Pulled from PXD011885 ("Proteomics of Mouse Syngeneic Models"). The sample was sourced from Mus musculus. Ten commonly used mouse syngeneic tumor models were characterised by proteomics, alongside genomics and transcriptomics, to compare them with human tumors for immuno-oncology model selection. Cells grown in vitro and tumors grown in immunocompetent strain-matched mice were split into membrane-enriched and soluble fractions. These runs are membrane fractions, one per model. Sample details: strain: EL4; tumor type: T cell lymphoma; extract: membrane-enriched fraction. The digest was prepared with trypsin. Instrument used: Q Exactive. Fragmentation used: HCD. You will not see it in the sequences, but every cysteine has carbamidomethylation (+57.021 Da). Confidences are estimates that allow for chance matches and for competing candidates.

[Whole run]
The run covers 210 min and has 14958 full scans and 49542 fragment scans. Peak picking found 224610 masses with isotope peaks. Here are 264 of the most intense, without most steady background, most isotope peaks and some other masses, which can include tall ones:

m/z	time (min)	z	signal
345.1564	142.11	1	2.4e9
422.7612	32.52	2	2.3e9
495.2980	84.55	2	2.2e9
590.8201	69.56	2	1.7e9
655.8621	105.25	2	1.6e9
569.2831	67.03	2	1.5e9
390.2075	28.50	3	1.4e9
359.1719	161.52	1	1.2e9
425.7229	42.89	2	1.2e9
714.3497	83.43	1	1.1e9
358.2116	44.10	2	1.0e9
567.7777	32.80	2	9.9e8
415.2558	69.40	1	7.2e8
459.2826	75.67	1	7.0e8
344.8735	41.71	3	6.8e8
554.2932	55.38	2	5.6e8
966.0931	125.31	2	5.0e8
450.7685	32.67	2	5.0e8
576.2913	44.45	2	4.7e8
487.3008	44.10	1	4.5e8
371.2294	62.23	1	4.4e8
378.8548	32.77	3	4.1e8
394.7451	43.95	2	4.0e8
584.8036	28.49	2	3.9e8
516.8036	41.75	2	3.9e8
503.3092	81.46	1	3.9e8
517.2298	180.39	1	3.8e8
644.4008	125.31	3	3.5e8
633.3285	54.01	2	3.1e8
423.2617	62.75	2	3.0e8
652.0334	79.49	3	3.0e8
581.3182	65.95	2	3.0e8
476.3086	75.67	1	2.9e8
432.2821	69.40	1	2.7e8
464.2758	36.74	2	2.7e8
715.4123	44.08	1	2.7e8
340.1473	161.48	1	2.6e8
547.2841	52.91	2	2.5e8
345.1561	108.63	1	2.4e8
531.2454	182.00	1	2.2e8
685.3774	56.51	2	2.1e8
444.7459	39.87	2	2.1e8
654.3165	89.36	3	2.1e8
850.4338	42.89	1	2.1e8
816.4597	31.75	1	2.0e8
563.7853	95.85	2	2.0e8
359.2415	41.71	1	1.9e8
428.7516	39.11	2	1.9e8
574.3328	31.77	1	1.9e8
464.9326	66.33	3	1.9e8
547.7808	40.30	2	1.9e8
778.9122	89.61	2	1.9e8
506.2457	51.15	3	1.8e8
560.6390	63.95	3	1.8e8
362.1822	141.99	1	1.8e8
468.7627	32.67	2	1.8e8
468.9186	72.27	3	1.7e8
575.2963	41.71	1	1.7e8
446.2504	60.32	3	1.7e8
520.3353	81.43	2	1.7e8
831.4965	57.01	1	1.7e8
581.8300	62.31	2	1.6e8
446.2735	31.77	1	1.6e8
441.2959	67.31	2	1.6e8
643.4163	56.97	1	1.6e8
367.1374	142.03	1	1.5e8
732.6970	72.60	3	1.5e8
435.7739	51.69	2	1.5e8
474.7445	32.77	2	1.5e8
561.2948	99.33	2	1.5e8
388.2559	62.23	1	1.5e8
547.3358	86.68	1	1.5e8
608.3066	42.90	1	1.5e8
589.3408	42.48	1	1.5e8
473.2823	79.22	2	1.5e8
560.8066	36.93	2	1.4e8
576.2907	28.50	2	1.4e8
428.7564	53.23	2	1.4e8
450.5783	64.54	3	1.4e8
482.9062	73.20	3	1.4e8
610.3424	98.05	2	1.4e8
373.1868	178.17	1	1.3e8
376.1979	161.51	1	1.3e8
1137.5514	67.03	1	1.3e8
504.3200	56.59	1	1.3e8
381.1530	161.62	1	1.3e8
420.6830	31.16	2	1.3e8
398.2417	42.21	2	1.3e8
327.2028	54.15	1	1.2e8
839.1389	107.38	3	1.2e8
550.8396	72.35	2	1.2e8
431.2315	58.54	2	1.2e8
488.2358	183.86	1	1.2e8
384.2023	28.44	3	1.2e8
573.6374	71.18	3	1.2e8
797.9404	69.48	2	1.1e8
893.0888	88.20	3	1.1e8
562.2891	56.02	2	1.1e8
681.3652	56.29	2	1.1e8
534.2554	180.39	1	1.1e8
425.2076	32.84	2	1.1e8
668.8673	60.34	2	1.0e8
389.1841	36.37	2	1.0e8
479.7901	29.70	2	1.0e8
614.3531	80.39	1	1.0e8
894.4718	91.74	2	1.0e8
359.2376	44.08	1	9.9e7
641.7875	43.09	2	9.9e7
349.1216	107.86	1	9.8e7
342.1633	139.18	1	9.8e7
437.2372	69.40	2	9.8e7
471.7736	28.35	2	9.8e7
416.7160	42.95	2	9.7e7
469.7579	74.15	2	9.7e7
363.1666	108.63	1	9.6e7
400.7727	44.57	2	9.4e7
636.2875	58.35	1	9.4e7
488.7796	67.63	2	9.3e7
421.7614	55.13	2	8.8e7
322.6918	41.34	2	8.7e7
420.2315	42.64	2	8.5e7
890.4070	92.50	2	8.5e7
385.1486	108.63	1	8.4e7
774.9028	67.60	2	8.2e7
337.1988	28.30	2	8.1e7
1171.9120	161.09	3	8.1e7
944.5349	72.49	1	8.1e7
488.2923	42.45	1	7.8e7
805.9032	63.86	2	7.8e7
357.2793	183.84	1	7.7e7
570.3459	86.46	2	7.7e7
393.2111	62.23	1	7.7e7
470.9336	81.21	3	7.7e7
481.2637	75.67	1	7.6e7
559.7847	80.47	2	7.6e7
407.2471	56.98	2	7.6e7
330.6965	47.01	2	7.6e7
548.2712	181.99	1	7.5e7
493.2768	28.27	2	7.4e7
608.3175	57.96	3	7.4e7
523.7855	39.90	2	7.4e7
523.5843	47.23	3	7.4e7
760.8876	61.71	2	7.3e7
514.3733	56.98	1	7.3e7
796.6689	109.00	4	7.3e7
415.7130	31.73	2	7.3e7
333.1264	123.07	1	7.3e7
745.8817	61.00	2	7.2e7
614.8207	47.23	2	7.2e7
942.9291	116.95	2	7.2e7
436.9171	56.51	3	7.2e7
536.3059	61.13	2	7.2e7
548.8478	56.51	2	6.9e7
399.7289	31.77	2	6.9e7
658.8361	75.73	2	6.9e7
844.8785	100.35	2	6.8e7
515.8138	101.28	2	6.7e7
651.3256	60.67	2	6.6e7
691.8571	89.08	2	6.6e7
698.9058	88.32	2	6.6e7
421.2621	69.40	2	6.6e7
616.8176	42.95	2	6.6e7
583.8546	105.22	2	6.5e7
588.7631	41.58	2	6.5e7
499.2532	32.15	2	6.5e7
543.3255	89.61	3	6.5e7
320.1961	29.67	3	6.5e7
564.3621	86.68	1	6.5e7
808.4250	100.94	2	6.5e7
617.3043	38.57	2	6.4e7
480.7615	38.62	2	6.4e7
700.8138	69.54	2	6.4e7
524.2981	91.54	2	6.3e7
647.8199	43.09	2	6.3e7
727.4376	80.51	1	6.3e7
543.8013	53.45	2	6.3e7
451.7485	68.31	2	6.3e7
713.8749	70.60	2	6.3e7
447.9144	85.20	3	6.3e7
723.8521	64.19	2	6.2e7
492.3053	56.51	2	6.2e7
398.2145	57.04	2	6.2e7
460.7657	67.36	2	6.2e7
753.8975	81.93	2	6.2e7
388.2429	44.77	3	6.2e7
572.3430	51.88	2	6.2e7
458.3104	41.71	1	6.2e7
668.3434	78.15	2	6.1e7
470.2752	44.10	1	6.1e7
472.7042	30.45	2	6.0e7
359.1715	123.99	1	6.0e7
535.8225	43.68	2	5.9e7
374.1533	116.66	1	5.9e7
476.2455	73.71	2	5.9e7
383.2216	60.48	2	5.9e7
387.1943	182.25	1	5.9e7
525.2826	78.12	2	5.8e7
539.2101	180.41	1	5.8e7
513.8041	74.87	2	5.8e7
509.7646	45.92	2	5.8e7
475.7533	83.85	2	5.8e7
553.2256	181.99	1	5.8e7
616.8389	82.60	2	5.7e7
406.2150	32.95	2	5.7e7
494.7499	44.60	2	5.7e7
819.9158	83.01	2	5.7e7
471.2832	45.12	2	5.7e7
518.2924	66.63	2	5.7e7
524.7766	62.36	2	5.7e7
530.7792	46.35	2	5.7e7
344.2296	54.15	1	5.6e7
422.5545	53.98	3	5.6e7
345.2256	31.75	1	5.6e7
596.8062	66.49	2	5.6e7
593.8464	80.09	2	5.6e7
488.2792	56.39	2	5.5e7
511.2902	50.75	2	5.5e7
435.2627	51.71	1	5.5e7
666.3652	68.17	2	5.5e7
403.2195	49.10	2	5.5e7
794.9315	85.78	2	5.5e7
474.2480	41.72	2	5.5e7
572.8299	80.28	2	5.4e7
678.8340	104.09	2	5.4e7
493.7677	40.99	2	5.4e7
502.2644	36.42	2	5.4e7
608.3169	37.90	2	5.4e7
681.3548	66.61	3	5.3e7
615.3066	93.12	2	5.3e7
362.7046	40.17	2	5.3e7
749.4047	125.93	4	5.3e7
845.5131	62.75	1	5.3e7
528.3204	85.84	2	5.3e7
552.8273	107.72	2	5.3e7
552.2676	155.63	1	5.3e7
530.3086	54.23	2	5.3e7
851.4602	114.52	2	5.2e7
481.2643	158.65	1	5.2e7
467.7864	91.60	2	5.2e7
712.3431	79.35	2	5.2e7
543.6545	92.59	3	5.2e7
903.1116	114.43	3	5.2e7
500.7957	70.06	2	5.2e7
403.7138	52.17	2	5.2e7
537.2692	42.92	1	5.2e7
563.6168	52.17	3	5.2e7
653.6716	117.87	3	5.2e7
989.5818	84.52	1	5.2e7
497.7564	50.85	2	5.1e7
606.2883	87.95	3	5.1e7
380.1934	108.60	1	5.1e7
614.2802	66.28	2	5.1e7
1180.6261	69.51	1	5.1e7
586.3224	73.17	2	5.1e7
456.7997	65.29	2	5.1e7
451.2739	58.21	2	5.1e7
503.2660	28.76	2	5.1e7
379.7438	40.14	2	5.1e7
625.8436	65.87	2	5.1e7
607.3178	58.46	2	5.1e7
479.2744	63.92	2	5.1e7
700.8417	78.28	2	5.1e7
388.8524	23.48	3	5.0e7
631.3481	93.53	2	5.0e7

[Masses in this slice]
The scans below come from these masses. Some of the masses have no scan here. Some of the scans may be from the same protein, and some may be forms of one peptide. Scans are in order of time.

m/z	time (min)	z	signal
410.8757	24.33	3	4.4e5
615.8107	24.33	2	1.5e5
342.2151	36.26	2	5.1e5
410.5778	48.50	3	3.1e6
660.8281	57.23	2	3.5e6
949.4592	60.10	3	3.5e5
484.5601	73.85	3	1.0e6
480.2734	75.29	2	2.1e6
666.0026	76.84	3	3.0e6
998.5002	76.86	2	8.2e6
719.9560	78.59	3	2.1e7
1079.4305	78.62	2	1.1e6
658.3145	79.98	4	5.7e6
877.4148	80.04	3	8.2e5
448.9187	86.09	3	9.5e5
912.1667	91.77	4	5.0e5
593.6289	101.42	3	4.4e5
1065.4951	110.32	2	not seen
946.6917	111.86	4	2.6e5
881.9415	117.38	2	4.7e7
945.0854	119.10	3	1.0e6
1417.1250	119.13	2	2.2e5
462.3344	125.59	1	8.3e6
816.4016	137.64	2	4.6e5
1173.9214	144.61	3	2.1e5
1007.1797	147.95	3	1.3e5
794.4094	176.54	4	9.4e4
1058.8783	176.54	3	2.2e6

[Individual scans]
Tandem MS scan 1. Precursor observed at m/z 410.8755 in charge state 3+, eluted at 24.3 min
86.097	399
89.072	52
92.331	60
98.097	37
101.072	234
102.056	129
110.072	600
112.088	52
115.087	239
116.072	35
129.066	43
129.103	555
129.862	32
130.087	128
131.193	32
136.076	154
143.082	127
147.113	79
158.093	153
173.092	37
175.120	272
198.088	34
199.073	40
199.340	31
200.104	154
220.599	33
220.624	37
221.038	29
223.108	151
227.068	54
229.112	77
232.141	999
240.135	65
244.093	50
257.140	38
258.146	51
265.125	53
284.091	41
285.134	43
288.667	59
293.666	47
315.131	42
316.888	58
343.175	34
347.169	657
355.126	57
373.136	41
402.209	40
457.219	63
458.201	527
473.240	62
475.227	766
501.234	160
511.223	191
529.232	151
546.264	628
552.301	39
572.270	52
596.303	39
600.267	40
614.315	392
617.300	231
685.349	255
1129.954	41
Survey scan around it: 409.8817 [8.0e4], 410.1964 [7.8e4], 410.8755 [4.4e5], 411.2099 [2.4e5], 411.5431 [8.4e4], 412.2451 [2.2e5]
Annotated peaks: 86.097 [immonium L/I] | 101.072 [immonium Q] | 102.056 [immonium E] | 112.088 [immonium R-NH3] | 115.087 [int(AA-CO)] | 129.066 [int(GA)] | 143.082 [int(AA)] | 158.093 [y1-NH3] | 175.120 [y1] | 200.104 [int(AQ)] | 229.112 [y4-H2O^2] | 232.141 [y2] | 240.135 [int(KE-H2O)] | 244.093 [int(QD)] | 258.146 [int(KE)] | 265.125 [y5-NH3^2] | 315.131 [int(AQD)] | 347.169 [y3] | 373.136 [int(EDGA)] | 457.219 [y4-H2O] | 458.201 [y4-NH3] | 475.227 [y4] | 529.232 [y5-NH3] | 546.264 [y5] | 596.303 [b6-H2O] | 600.267 [y6-NH3] | 614.315 [b6] | 617.300 [y6] | 685.349 [b7]
Proposed peptides:
  IKEDGAAAQDGR (confidence 95%)
Protein: Synaptojanin-2-binding protein (Synj2bp, Q9D6K5)

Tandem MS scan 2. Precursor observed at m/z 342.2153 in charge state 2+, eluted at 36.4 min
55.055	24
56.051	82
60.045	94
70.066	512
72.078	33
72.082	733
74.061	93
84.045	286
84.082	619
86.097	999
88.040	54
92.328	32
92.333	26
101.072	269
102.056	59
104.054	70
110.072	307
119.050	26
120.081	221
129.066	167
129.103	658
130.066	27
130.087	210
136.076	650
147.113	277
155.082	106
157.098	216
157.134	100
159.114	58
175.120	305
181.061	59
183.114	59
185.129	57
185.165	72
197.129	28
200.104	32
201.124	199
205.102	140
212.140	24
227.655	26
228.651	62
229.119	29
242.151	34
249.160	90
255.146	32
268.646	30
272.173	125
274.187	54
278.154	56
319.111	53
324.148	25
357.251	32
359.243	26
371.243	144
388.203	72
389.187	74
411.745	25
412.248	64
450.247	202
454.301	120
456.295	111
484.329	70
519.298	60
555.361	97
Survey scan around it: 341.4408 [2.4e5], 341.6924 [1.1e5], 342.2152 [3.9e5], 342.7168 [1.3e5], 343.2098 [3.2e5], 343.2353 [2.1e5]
Annotated peaks: 70.066 [immonium P] | 72.082 [immonium V] | 86.097 [immonium L/I] | 101.072 [a2] | 129.066 [b2] | 175.120 [y1] | 200.104 [b3] | 255.146 [y2-NH3] | 272.173 [y2] | 371.243 [y3] | 412.248 [b5] | 484.329 [y4] | 555.361 [y5]
Proposed peptides:
  GAALVPR (confidence 95%)
Protein: Coronin-7 (Coro7, Q9D2V7)

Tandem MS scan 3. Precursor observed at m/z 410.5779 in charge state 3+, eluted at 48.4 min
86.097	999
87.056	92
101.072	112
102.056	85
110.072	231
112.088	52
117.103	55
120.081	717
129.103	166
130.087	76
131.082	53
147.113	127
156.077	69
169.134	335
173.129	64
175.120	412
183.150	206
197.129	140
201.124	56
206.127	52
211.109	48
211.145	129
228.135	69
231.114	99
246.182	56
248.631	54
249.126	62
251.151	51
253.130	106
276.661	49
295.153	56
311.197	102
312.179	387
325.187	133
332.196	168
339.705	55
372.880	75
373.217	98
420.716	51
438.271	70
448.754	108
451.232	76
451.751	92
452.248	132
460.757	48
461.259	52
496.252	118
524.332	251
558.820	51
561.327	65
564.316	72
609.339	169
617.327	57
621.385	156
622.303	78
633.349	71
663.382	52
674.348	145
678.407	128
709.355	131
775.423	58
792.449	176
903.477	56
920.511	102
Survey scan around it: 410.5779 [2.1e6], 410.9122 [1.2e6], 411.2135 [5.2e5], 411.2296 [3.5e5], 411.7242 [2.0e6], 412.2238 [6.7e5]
Annotated peaks: 86.097 [immonium L/I] | 87.056 [immonium N] | 101.072 [immonium Q] | 110.072 [immonium H] | 112.088 [immonium R-NH3] | 169.134 [int(PV-CO)] | 175.120 [y1] | 183.150 [a2] | 197.129 [int(PV)] | 206.127 [y3^2] | 211.145 [b2] | 228.135 [int(VQ)] | 295.153 [y2-NH3] | 311.197 [y5^2] | 312.179 [y2] | 325.187 [int(PVQ)] | 339.705 [y6^2] | 372.880 [y10^3] | 373.217 [y10^3 iso1] | 438.271 [b4] | 452.248 [y8-NH3^2] | 460.757 [y8^2] | 461.259 [y8^2 iso1] | 496.252 [int(PVQNG)] | 524.332 [y4] | 558.820 [y10^2] | 609.339 [b6] | 621.385 [y5] | 678.407 [y6] | 775.423 [y7-NH3] | 792.449 [y7] | 903.477 [y8-NH3] | 920.511 [y8]
Proposed peptides:
  LPVQNGPIVHR (confidence 99%)
Protein: Synaptojanin-2-binding protein (Synj2bp, Q9D6K5)

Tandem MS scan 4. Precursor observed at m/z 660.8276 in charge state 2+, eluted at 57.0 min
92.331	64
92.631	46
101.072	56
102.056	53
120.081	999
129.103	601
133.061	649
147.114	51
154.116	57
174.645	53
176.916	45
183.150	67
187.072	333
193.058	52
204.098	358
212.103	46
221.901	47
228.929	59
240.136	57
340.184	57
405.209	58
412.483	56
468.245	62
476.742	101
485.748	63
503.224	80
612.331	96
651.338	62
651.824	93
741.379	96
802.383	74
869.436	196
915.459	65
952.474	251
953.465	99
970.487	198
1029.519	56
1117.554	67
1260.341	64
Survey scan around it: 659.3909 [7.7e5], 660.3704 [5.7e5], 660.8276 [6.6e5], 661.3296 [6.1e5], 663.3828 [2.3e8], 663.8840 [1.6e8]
Annotated peaks: 101.072 [immonium Q] | 102.056 [immonium E] | 120.081 [immonium F] | 133.061 [y1] | 187.072 [y2-NH3] | 204.098 [y2] | 468.245 [int(PLEQ)] | 476.742 [b9-H2O^2] | 485.748 [b9^2] | 612.331 [b6] | 651.824 [p-H2O^2] | 741.379 [b7] | 869.436 [b8] | 952.474 [b9-H2O] | 953.465 [b9-NH3] | 970.487 [b9] | 1117.554 [b10]
Proposed peptides:
  GSEKPLEQTFAN (confidence 99%)
Protein: Phosphatidylinositol-3-phosphatase SAC1 (Sacm1l, Q9EP69)

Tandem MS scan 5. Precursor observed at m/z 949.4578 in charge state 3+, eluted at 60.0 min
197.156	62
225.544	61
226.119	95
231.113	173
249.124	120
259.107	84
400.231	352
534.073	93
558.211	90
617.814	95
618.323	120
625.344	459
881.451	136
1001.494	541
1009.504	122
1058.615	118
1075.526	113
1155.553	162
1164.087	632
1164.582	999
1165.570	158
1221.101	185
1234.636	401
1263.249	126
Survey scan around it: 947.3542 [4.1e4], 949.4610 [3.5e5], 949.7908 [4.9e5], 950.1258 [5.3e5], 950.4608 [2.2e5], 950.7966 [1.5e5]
Annotated peaks: 226.119 [int(QP)] | 249.124 [a2] | 259.107 [b2-H2O] | 400.231 [y3] | 617.814 [y10^2] | 625.344 [y5] | 881.451 [y7] | 1001.494 [y16^2] | 1009.504 [y8] | 1155.553 [y19-NH3^2] | 1164.087 [y19^2] | 1164.582 [y19^2 iso1] | 1221.101 [y20^2] | 1234.636 [y10]
Proposed peptides:
  EFENPEVPREEQQPQQQQPQPQR (confidence 90%)
Protein: Double-strand-break repair protein rad21 homolog (Rad21, Q61550)

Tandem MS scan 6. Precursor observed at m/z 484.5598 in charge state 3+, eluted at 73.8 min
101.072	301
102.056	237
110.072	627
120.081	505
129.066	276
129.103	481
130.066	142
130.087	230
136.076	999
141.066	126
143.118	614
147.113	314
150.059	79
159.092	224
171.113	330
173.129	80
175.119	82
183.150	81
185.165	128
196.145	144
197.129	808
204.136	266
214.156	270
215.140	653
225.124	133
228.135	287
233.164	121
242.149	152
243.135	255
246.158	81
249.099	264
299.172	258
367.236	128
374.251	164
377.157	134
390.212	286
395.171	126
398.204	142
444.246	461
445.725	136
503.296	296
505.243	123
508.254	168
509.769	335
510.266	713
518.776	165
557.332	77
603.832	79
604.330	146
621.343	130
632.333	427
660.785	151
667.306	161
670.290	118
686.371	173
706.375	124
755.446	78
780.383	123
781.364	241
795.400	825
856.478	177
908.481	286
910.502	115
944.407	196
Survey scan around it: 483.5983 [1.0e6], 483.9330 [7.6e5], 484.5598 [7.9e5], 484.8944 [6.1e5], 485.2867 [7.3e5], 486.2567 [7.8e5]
Annotated peaks: 101.072 [immonium Q] | 102.056 [immonium E] | 110.072 [immonium H] | 120.081 [immonium F] | 129.103 [y1-H2O] | 130.087 [y1-NH3] | 136.076 [immonium Y] | 147.113 [y1] | 159.092 [immonium W] | 204.136 [y2] | 215.140 [a2] | 225.124 [b2-H2O] | 243.135 [b2] | 377.157 [int(EQH-H2O)] | 390.212 [y3] | 395.171 [int(EQH)] | 505.243 [y4] | 508.254 [b4] | 660.785 [y10-H2O^2] | 781.364 [y6] | 944.407 [y7]
Proposed peptides:
  IEQHYFEDWGK (confidence 99%)
Protein: Metaxin-2 (Mtx2, O88441)

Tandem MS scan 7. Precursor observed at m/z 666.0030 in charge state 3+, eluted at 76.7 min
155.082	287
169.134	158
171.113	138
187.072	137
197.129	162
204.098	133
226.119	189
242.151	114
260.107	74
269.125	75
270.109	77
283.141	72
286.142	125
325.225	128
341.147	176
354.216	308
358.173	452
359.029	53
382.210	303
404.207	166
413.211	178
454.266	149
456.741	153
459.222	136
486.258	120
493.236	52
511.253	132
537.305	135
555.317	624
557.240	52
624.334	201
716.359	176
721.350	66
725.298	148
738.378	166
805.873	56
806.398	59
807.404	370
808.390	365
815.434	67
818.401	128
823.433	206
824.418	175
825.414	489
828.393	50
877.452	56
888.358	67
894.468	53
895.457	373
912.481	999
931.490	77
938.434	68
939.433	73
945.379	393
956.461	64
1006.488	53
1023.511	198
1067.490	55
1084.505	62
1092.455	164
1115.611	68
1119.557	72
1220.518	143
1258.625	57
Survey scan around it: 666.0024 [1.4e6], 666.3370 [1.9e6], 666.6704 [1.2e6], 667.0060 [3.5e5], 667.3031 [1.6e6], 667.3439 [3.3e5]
Annotated peaks: 155.082 [b2] | 169.134 [int(PV-CO)] | 187.072 [y2-NH3] | 197.129 [int(PV)] | 204.098 [y2] | 226.119 [b3] | 260.107 [int(MQ)] | 269.125 [int(PGN)] | 283.141 [b4] | 286.142 [int(GVE)] | 325.225 [int(PVK)] | 341.147 [y4-NH3] | 354.216 [a5] | 358.173 [y4] | 382.210 [b5] | 454.266 [int(PVKE)] | 456.741 [y9^2] | 459.222 [y5] | 511.253 [b6] | 555.317 [int(PVKET)] | 624.334 [b7] | 716.359 [y7] | 721.350 [b8-NH3] | 738.378 [b8] | 807.404 [b9-H2O] | 808.390 [b9-NH3] | 815.434 [y8] | 825.414 [b9] | 894.468 [y9-H2O] | 895.457 [y9-NH3] | 912.481 [y9] | 938.434 [b10-H2O] | 939.433 [b10-NH3] | 956.461 [b10] | 1023.511 [y10-NH3] | 1067.490 [b11-NH3] | 1084.505 [b11] | 1258.625 [y12]
Proposed peptides:
  GPAGVELNSMQPVKETPGNA (confidence 99%)
Protein: Solute carrier family 2, facilitated glucose transporter member 3 (Slc2a3, P32037)

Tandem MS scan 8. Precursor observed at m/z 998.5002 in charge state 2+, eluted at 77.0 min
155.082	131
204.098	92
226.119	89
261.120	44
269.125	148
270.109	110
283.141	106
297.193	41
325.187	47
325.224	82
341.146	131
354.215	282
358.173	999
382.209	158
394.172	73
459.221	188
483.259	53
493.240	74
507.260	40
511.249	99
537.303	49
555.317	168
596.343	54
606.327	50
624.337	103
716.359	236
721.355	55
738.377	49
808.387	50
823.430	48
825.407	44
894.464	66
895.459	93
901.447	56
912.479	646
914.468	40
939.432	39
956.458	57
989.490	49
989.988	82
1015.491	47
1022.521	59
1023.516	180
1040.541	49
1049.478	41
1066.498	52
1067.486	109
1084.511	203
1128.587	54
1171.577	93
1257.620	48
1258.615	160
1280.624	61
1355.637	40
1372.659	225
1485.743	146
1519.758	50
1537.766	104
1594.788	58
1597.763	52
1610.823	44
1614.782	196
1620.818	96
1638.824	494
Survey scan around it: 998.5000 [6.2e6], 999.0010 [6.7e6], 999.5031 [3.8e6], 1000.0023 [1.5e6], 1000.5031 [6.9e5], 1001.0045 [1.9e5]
The same neutral mass as scan 7, in a different charge state and at about the same time. Recurring here: scan 7's b10, b11, y2, y4, y5, y7, y9 and y12.
Annotated peaks: 155.082 [b2] | 204.098 [y2] | 226.119 [b3] | 261.120 [y3] | 269.125 [int(PGN)] | 283.141 [b4] | 325.187 [int(QPV)] | 325.224 [int(PVK)] | 341.146 [y4-NH3] | 354.215 [a5] | 358.173 [y4] | 382.209 [b5] | 459.221 [y5] | 483.259 [a6] | 493.240 [b6-H2O] | 511.249 [b6] | 555.317 [int(PVKET)] | 596.343 [a7] | 606.327 [b7-H2O] | 624.337 [b7] | 716.359 [y7] | 721.355 [b8-NH3] | 738.377 [b8] | 808.387 [b9-NH3] | 825.407 [b9] | 894.464 [y9-H2O] | 895.459 [y9-NH3] | 912.479 [y9] | 939.432 [b10-NH3] | 956.458 [b10] | 989.490 [p-H2O^2] | 989.988 [p-NH3^2] | 1022.521 [y10-H2O] | 1023.516 [y10-NH3] | 1040.541 [y10] | 1066.498 [b11-H2O] | 1067.486 [b11-NH3] | 1084.511 [b11] | 1171.577 [y11] | 1258.615 [y12] | 1280.624 [b13] | 1355.637 [y13-NH3] | 1372.659 [y13] | 1485.743 [y14] | 1519.758 [b15-H2O] | 1537.766 [b15] | 1597.763 [y15-NH3] | 1610.823 [a16] | 1614.782 [y15] | 1620.818 [b16-H2O] | 1638.824 [b16]
Proposed peptides:
  GPAGVELNSMQPVKETPGNA (confidence 99%)
Protein: Solute carrier family 2, facilitated glucose transporter member 3 (Slc2a3, P32037)

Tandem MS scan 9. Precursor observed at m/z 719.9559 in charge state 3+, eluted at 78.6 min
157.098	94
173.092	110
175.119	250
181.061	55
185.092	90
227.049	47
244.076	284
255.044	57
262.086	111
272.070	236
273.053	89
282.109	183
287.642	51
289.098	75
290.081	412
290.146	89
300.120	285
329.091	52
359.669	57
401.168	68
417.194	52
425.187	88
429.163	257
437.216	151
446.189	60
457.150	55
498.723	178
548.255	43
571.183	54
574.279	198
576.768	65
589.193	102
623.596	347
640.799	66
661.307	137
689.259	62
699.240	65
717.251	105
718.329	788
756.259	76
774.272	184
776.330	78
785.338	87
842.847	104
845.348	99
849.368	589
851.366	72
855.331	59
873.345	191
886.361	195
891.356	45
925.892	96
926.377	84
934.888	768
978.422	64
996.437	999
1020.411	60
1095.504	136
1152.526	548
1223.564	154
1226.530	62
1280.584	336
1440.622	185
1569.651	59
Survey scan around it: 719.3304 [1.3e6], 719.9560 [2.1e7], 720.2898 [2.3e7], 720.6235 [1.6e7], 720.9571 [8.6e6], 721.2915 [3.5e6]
Annotated peaks: 157.098 [int(GV)] | 175.119 [y1] | 185.092 [int(PS)] | 262.086 [a2] | 272.070 [b2-H2O] | 282.109 [int(PSD-H2O)] | 287.642 [y4^2] | 289.098 [int(CGA)] | 290.081 [b2] | 290.146 [y2] | 300.120 [int(PSD)] | 359.669 [y6^2] | 425.187 [y7^2] | 429.163 [int(PSDE)] | 437.216 [y3] | 498.723 [y8^2] | 548.255 [y9^2] | 571.183 [b5-H2O] | 574.279 [y4] | 576.768 [y10^2] | 589.193 [b5] | 623.596 [y17^3] | 640.799 [y12^2] | 661.307 [y5] | 718.329 [y6] | 776.330 [y14-H2O^2] | 785.338 [y14^2] | 842.847 [y15^2] | 849.368 [y7] | 886.361 [y16^2] | 925.892 [y17-H2O^2] | 926.377 [y17-NH3^2] | 934.888 [y17^2] | 978.422 [y8-H2O] | 996.437 [y8] | 1095.504 [y9] | 1152.526 [y10] | 1223.564 [y11] | 1280.584 [y12] | 1440.622 [y13] | 1569.651 [y14]
Proposed peptides:
  ECPSDECGAGVFMGSHFDR (confidence 99%)
Protein: Ubiquitin-ribosomal protein eS31 fusion protein (Rps27a, P62983)

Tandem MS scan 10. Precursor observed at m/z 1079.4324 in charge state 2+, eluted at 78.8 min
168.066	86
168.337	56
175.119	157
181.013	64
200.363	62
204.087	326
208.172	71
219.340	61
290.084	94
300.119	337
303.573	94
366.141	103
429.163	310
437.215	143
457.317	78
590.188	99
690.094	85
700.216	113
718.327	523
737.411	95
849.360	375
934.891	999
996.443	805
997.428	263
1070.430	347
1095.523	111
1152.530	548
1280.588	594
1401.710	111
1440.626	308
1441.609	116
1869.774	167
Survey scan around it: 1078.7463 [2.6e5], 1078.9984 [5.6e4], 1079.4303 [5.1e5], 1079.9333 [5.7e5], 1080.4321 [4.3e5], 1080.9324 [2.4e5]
The same neutral mass as scan 9, in a different charge state and at about the same time. The peaks in common include that scan's y6, y7, y8, y9, y10, y12, y13 and y17^2.
Annotated peaks: 175.119 [y1] | 290.084 [b2] | 300.119 [int(PSD)] | 429.163 [int(PSDE)] | 437.215 [y3] | 700.216 [b6-H2O] | 718.327 [y6] | 849.360 [y7] | 934.891 [y17^2] | 996.443 [y8] | 1070.430 [p-H2O^2] | 1095.523 [y9] | 1152.530 [y10] | 1280.588 [y12] | 1440.626 [y13]
Proposed peptides:
  ECPSDECGAGVFMGSHFDR (confidence 99%)
Protein: Ubiquitin-ribosomal protein eS31 fusion protein (Rps27a, P62983)

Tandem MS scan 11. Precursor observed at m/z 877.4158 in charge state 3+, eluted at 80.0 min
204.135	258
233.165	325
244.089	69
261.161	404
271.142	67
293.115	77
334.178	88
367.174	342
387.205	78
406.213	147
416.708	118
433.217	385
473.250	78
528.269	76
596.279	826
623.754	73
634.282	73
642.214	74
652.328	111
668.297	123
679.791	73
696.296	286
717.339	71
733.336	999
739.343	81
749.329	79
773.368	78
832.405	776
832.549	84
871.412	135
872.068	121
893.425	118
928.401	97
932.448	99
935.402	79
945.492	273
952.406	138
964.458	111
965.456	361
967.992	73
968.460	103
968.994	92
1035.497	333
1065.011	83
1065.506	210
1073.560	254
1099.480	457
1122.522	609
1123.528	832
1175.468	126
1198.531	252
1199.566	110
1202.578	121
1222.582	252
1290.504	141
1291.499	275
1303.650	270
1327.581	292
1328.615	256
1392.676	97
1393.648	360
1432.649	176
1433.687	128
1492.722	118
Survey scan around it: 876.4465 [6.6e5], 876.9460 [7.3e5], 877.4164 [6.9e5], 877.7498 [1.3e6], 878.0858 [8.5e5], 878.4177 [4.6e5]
Annotated peaks: 367.174 [y6^2] | 416.708 [y7^2] | 433.217 [y4] | 473.250 [y8^2] | 528.269 [y9-H2O^2] | 596.279 [y5] | 652.328 [y11^2] | 668.297 [a7] | 696.296 [b7] | 733.336 [y6] | 749.329 [b8-H2O] | 832.405 [y7] | 871.412 [p-H2O^3] | 932.448 [y16^2] | 935.402 [b10-NH3] | 945.492 [y8] | 952.406 [b10] | 1065.011 [y19^2] | 1073.560 [y9] | 1099.480 [b11] | 1198.531 [b12] | 1202.578 [y10] | 1303.650 [y11] | 1327.581 [b13]
Proposed peptides:
  GIDSEGHAANFVETEQIVHYSGNR (confidence 99%)
Protein: Phosphatidylinositol-3-phosphatase SAC1 (Sacm1l, Q9EP69)

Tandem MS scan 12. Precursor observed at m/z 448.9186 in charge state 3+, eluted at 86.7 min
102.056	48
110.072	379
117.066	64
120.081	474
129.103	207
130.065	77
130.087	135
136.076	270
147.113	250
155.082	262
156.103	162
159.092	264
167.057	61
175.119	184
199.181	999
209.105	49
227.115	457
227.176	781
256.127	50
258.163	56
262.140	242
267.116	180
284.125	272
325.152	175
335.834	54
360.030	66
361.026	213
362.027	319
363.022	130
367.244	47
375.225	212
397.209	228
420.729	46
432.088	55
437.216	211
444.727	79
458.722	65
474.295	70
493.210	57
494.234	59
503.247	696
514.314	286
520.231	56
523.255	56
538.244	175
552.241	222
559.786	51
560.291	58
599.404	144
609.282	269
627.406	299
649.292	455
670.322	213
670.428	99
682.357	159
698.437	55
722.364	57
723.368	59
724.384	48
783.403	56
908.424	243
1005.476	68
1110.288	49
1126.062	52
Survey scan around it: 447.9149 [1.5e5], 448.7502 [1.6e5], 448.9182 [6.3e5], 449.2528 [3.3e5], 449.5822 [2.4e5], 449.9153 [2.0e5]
Annotated peaks: 102.056 [immonium E] | 120.081 [immonium F] | 175.119 [y1] | 199.181 [a2] | 227.176 [b2] | 335.834 [y8^3] | 494.234 [y8-H2O^2] | 503.247 [y8^2] | 559.786 [y9^2] | 560.291 [y9^2 iso1] | 908.424 [y7] | 1005.476 [y8]
Proposed peptides:
  LLIPVTCEFPR (confidence 90%)
Protein: Oncoprotein-induced transcript 3 protein (Oit3, Q8R4V5)

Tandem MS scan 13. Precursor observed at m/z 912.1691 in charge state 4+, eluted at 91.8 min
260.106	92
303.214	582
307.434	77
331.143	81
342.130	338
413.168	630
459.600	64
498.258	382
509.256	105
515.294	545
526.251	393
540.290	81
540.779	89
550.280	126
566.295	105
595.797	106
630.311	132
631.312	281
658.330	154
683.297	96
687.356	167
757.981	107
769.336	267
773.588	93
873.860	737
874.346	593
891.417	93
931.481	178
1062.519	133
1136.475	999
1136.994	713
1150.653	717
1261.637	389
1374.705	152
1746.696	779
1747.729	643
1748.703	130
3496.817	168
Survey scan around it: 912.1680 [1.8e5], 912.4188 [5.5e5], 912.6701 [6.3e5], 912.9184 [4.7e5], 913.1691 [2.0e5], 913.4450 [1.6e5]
Annotated peaks: 260.106 [int(QM)] | 303.214 [y2] | 331.143 [int(MQA)] | 342.130 [int(PED)] | 413.168 [int(PEDA)] | 498.258 [y4-NH3] | 515.294 [y4] | 526.251 [int(PEDAI)] | 550.280 [b5] | 595.797 [b11^2] | 630.311 [y5] | 631.312 [b12^2] | 757.981 [y20^3] | 873.860 [y15^2] | 931.481 [b9] | 1062.519 [b10] | 1136.475 [y20^2] | 1261.637 [b12] | 1374.705 [b13] | 1746.696 [y15]
Proposed peptides:
  MLPHAPGVQMQAIPEDAIPEESGDEDEEDPDKR (confidence 90%)
Protein: Histone deacetylase 1 (Hdac1, O09106)

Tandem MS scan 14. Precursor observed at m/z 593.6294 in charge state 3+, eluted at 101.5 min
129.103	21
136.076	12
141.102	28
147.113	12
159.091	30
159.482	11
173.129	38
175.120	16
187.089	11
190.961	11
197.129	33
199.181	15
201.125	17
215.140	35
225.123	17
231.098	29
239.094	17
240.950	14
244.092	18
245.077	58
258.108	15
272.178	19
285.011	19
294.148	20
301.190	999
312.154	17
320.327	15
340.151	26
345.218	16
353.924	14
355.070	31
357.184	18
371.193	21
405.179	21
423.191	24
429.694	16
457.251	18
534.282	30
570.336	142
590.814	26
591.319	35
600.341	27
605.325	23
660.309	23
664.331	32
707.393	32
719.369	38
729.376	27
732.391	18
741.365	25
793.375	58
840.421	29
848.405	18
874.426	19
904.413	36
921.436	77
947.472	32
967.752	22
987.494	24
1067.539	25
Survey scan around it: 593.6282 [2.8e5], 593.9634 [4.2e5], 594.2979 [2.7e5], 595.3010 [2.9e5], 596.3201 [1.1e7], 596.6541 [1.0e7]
Annotated peaks: 129.103 [y1-H2O] | 147.113 [y1] | 159.091 [immonium W] | 272.178 [a2] | 294.148 [y2] | 405.179 [y3-H2O] | 423.191 [y3] | 660.309 [b6] | 664.331 [y5] | 729.376 [y6-CH4SO] | 741.365 [b7-H2O] | 793.375 [y6] | 840.421 [b8-H2O] | 904.413 [y7-NH3] | 921.436 [y7]
Proposed peptides:
  LWGTSDVVQEIQEM[+15.9949]K (confidence 99%)
Protein: Solute carrier family 2, facilitated glucose transporter member 3 (Slc2a3, P32037)

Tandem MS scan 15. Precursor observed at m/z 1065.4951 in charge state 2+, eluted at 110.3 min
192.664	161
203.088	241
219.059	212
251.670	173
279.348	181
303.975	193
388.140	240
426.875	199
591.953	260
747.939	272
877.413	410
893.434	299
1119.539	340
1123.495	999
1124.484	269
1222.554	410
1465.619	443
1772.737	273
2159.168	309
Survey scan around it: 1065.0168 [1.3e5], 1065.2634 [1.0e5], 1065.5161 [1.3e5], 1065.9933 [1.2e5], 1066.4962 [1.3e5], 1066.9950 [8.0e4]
Annotated peaks: 203.088 [b2] | 877.413 [y7] | 1123.495 [y9] | 1222.554 [y10] | 1465.619 [y12]
Proposed peptides:
  AMLTTFNEVDMSNIQEMR (confidence 90%)
Protein: Dihydrolipoyllysine-residue succinyltransferase component of 2-oxoglutarate dehydrogenase complex, mitochondrial (Dlst, Q9D2G2)

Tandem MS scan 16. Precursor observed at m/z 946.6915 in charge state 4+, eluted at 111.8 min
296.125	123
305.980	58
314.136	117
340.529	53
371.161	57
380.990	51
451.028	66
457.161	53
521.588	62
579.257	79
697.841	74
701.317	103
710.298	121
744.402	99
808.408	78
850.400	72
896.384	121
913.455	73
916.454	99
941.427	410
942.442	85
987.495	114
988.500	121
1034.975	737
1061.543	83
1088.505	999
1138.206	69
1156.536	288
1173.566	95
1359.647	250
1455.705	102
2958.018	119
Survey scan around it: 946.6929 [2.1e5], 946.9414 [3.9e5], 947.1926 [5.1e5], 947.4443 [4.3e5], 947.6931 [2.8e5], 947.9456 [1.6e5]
Annotated peaks: 296.125 [int(PDT-H2O)] | 314.136 [int(PDT)] | 579.257 [int(PASDAH)] | 701.317 [b12^2] | 744.402 [y6] | 916.454 [y8] | 941.427 [b8] | 942.442 [b18^2] | 987.495 [y9] | 988.500 [y9 iso1] | 1034.975 [y18^2] | 1088.505 [b9] | 1156.536 [y21^2] | 1173.566 [y10] | 1359.647 [y11]
Proposed peptides:
  AVEFHEDLFPDTAGSVPASDAHMWWAGDNQQVQK (confidence 90%)
Protein: Coronin-7 (Coro7, Q9D2V7)

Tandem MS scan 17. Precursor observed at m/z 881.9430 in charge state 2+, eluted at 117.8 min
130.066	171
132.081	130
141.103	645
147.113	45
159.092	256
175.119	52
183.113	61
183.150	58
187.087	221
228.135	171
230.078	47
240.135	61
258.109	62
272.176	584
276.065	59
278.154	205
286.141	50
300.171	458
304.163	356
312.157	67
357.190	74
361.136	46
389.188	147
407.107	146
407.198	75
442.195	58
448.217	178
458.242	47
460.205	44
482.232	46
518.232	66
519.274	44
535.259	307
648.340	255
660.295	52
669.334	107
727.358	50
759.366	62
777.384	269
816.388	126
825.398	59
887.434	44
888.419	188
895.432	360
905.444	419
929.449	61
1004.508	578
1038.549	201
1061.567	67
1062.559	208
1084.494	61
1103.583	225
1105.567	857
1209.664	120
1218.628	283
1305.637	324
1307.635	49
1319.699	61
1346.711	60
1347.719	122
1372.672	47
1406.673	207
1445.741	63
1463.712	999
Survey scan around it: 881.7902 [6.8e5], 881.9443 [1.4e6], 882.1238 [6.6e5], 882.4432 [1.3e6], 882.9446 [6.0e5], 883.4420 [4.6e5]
Compared with scan 14, the neutral mass is about 15.99 Da lighter. The peaks in common include scan 14's b6 and y1. Shifted by that mass: that scan's y2 to 278.154, y3 to 407.198, y5 to 648.340, y6 to 777.384, y7 to 905.444.
Annotated peaks: 147.113 [y1] | 159.092 [immonium W] | 258.109 [int(QE)] | 272.176 [a2] | 278.154 [y2] | 300.171 [b2] | 357.190 [b3] | 361.136 [int(GTSD)] | 389.188 [y3-H2O] | 407.198 [y3] | 458.242 [b4] | 518.232 [y4-NH3] | 535.259 [y4] | 648.340 [y5] | 660.295 [b6] | 759.366 [b7] | 777.384 [y6] | 816.388 [y14-H2O^2] | 825.398 [y14^2] | 887.434 [y7-H2O] | 888.419 [y7-NH3] | 905.444 [y7] | 1004.508 [y8] | 1103.583 [y9] | 1305.637 [y11] | 1406.673 [y12] | 1463.712 [y13]
Proposed peptides:
  LWGTSDVVQEIQEMK (confidence 99%)
Protein: Solute carrier family 2, facilitated glucose transporter member 3 (Slc2a3, P32037)
Further peaks fit a co-eluting peptide: LNNDENVDGLLVQLPLPEHIDER, charge 3, m/z 881.46; its peaks: 175.119 [y1] | 228.135 [b2] | 304.163 [y2] | 669.334 [y5] | 895.432 [y7] | 1084.494 [b10] | 1105.567 [y9] | 1346.711 [y11]

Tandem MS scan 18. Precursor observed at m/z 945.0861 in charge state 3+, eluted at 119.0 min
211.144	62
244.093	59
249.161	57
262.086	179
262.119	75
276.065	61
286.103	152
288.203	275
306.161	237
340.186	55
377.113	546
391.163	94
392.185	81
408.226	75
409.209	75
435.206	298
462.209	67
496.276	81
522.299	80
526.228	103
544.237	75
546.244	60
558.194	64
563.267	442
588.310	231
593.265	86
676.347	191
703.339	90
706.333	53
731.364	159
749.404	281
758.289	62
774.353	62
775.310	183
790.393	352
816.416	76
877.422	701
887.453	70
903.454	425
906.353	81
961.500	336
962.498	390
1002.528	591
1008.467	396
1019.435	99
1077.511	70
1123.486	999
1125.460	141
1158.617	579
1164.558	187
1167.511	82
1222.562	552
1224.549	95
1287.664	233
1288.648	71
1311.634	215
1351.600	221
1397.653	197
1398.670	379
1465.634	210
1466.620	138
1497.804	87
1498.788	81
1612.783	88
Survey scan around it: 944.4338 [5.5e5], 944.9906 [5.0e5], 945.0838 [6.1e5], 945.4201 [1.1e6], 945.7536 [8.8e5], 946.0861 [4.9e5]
Compared with scan 15, this peptide measures about 703.26 Da heavier. Recurring here: that scan's y7, y9, y10 and y12. Shifted by that mass: that scan's b2 to 906.353 (b8 here).
Annotated peaks: 244.093 [int(NE)] | 262.086 [int(TC)] | 262.119 [int(FN)] | 306.161 [y2] | 391.163 [int(FNE)] | 435.206 [y3] | 526.228 [b5-H2O] | 544.237 [b5] | 546.244 [y4-NH3] | 563.267 [y4] | 676.347 [y5] | 758.289 [b7-NH3] | 775.310 [b7] | 790.393 [y6] | 877.422 [y7] | 906.353 [b8] | 1008.467 [y8] | 1019.435 [b9] | 1123.486 [y9] | 1222.562 [y10] | 1351.600 [y11] | 1465.634 [y12]
Proposed peptides:
  EAQNTCAMLTTFNEVDMSNIQEMR (confidence 99%)
Protein: Dihydrolipoyllysine-residue succinyltransferase component of 2-oxoglutarate dehydrogenase complex, mitochondrial (Dlst, Q9D2G2)
Further peaks fit a co-eluting peptide: LYDPLEGVVSIDGQDIR, charge 2, m/z 944.99; its peaks: 288.203 [y2] | 392.185 [b3] | 588.310 [y5] | 703.339 [y6] | 731.364 [b6] | 887.453 [b8] | 903.454 [y8] | 1002.528 [y9] | 1158.617 [y11] | 1287.664 [y12] | 1497.804 [y14]

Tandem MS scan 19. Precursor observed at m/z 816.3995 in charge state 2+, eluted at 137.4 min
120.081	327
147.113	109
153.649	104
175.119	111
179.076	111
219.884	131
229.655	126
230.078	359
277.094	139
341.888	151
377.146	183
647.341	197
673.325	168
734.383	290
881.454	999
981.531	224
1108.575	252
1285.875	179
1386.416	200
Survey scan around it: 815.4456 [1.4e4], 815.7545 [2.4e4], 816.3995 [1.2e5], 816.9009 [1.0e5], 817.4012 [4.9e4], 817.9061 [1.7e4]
Annotated peaks: 120.081 [immonium F] | 175.119 [y1] | 230.078 [b2] | 377.146 [b3] | 734.383 [y6] | 881.454 [y7] | 1108.575 [y9]
Proposed peptides:
  DNFFQVFSPVFER (confidence 99%)
Protein: DnaJ homolog subfamily C member 2 (Dnajc2, P54103)

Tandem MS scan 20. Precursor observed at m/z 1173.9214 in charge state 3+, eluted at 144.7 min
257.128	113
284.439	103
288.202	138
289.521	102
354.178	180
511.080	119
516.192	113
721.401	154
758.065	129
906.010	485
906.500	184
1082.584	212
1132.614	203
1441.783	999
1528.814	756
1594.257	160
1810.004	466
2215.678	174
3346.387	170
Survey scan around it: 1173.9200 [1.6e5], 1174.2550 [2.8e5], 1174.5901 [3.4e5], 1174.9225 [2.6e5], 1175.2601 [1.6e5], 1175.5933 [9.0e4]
Annotated peaks: 288.202 [y2] | 354.178 [int(PQQ)] | 721.401 [y12^2] | 1132.614 [y20^2] | 1441.783 [y12] | 1528.814 [y13] | 1810.004 [y16]
Proposed peptides:
  GENQLYCYEVTPQQPALSPVTQCILENVLR (confidence 60%)
  other (confidence 40%)
Protein: Coronin-7 (Coro7, Q9D2V7), if the peptide is right

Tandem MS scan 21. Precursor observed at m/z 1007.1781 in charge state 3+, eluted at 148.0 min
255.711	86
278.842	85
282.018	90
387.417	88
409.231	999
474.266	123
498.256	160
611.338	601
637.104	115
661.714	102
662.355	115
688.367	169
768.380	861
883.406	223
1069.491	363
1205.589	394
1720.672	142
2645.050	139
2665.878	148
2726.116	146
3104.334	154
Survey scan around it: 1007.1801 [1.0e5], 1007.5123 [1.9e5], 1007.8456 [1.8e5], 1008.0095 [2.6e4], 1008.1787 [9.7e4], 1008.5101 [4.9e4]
Annotated peaks: 409.231 [y3] | 498.256 [b5] | 611.338 [b6] | 768.380 [y6] | 883.406 [y7] | 1069.491 [y8]
Proposed peptides:
  LPDTALPTLQNGTAVMDLVWDPFDPHR (confidence 60%)
  other (confidence 40%)
Protein: Coronin-7 (Coro7, Q9D2V7), if the peptide is right

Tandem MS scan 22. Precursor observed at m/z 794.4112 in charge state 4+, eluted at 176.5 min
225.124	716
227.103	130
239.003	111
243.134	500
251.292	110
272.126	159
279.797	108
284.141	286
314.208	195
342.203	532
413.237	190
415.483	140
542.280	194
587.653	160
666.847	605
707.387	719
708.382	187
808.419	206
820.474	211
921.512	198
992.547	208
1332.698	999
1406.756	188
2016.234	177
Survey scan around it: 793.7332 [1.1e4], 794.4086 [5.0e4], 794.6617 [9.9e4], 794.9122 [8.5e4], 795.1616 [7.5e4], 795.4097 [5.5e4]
Annotated peaks: 225.124 [b2-H2O] | 227.103 [int(EP)] | 243.134 [b2] | 272.126 [int(AEA)] | 284.141 [int(PW)] | 314.208 [a3] | 342.203 [b3] | 413.237 [b4] | 542.280 [b5] | 666.847 [y11^2] | 707.387 [y5] | 808.419 [y13^2] | 820.474 [y6] | 921.512 [y7] | 992.547 [y8] | 1332.698 [y11]
Proposed peptides:
  [+42.0106]-SLVAEAFVSQIAATEPWPENATLYQQLR (confidence 90%)
Protein: Metaxin-2 (Mtx2, O88441)

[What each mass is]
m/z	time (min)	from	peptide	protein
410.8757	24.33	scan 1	IKEDGAAAQDGR	Synj2bp
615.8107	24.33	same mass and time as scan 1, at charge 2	IKEDGAAAQDGR	Synj2bp
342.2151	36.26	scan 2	GAALVPR	Coro7
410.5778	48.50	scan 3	LPVQNGPIVHR	Synj2bp
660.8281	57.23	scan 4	GSEKPLEQTFAN	Sacm1l
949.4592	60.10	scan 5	EFENPEVPREEQQPQQQQPQPQR	Rad21
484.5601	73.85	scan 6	IEQHYFEDWGK	Mtx2
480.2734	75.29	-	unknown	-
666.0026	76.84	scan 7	GPAGVELNSMQPVKETPGNA	Slc2a3
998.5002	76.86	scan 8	GPAGVELNSMQPVKETPGNA	Slc2a3
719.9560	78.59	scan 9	ECPSDECGAGVFMGSHFDR	Rps27a
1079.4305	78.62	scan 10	ECPSDECGAGVFMGSHFDR	Rps27a
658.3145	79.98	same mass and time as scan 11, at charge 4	GIDSEGHAANFVETEQIVHYSGNR	Sacm1l
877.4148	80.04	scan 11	GIDSEGHAANFVETEQIVHYSGNR	Sacm1l
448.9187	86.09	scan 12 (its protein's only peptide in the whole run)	LLIPVTCEFPR	Oit3 (rests on one peptide)
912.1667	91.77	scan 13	MLPHAPGVQMQAIPEDAIPEESGDEDEEDPDKR	Hdac1
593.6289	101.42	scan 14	LWGTSDVVQEIQEM[+15.9949]K	Slc2a3
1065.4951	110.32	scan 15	AMLTTFNEVDMSNIQEMR	Dlst
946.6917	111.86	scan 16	AVEFHEDLFPDTAGSVPASDAHMWWAGDNQQVQK	Coro7
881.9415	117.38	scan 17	LWGTSDVVQEIQEMK	Slc2a3
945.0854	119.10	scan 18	EAQNTCAMLTTFNEVDMSNIQEMR	Dlst
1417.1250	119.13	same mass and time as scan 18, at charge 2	EAQNTCAMLTTFNEVDMSNIQEMR	Dlst
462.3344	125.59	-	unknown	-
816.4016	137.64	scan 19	DNFFQVFSPVFER	Dnajc2
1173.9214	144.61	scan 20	GENQLYCYEVTPQQPALSPVTQCILENVLR (uncertain)	Coro7, if the peptide is right
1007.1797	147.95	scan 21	LPDTALPTLQNGTAVMDLVWDPFDPHR (uncertain)	Coro7, if the peptide is right
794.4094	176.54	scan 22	[+42.0106]-SLVAEAFVSQIAATEPWPENATLYQQLR	Mtx2
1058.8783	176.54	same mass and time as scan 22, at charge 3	[+42.0106]-SLVAEAFVSQIAATEPWPENATLYQQLR	Mtx2

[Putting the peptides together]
- Scans 1 and 3: 2 peptides of Synaptojanin-2-binding protein (Synj2bp, Q9D6K5). These scans cover residues 47-58 and 100-110 of its 145 residues.
- Scans 2 and 16: 2 peptides of Coronin-7 (Coro7, Q9D2V7). These scans cover residues 311-317 and 349-382 of its 922 residues. Scans 20 and 21 may belong here too.
- Scans 4 and 11: 2 peptides of Phosphatidylinositol-3-phosphatase SAC1 (Sacm1l, Q9EP69). These scans cover residues 227-250 and 312-323 of its 587 residues.
- Scans 6 and 22: 2 peptides of Metaxin-2 (Mtx2, O88441). These scans cover residues 2-29 and 249-259 of its 263 residues.
- Scans 7, 8, 14 and 17: 2 peptides of Solute carrier family 2, facilitated glucose transporter member 3 (Slc2a3, P32037). These scans cover residues 229-243 and 474-493 of its 493 residues.
- Scans 15 and 18: 2 peptides of Dihydrolipoyllysine-residue succinyltransferase component of 2-oxoglutarate dehydrogenase complex, mitochondrial (Dlst, Q9D2G2). These scans cover residues 241-264 of its 454 residues.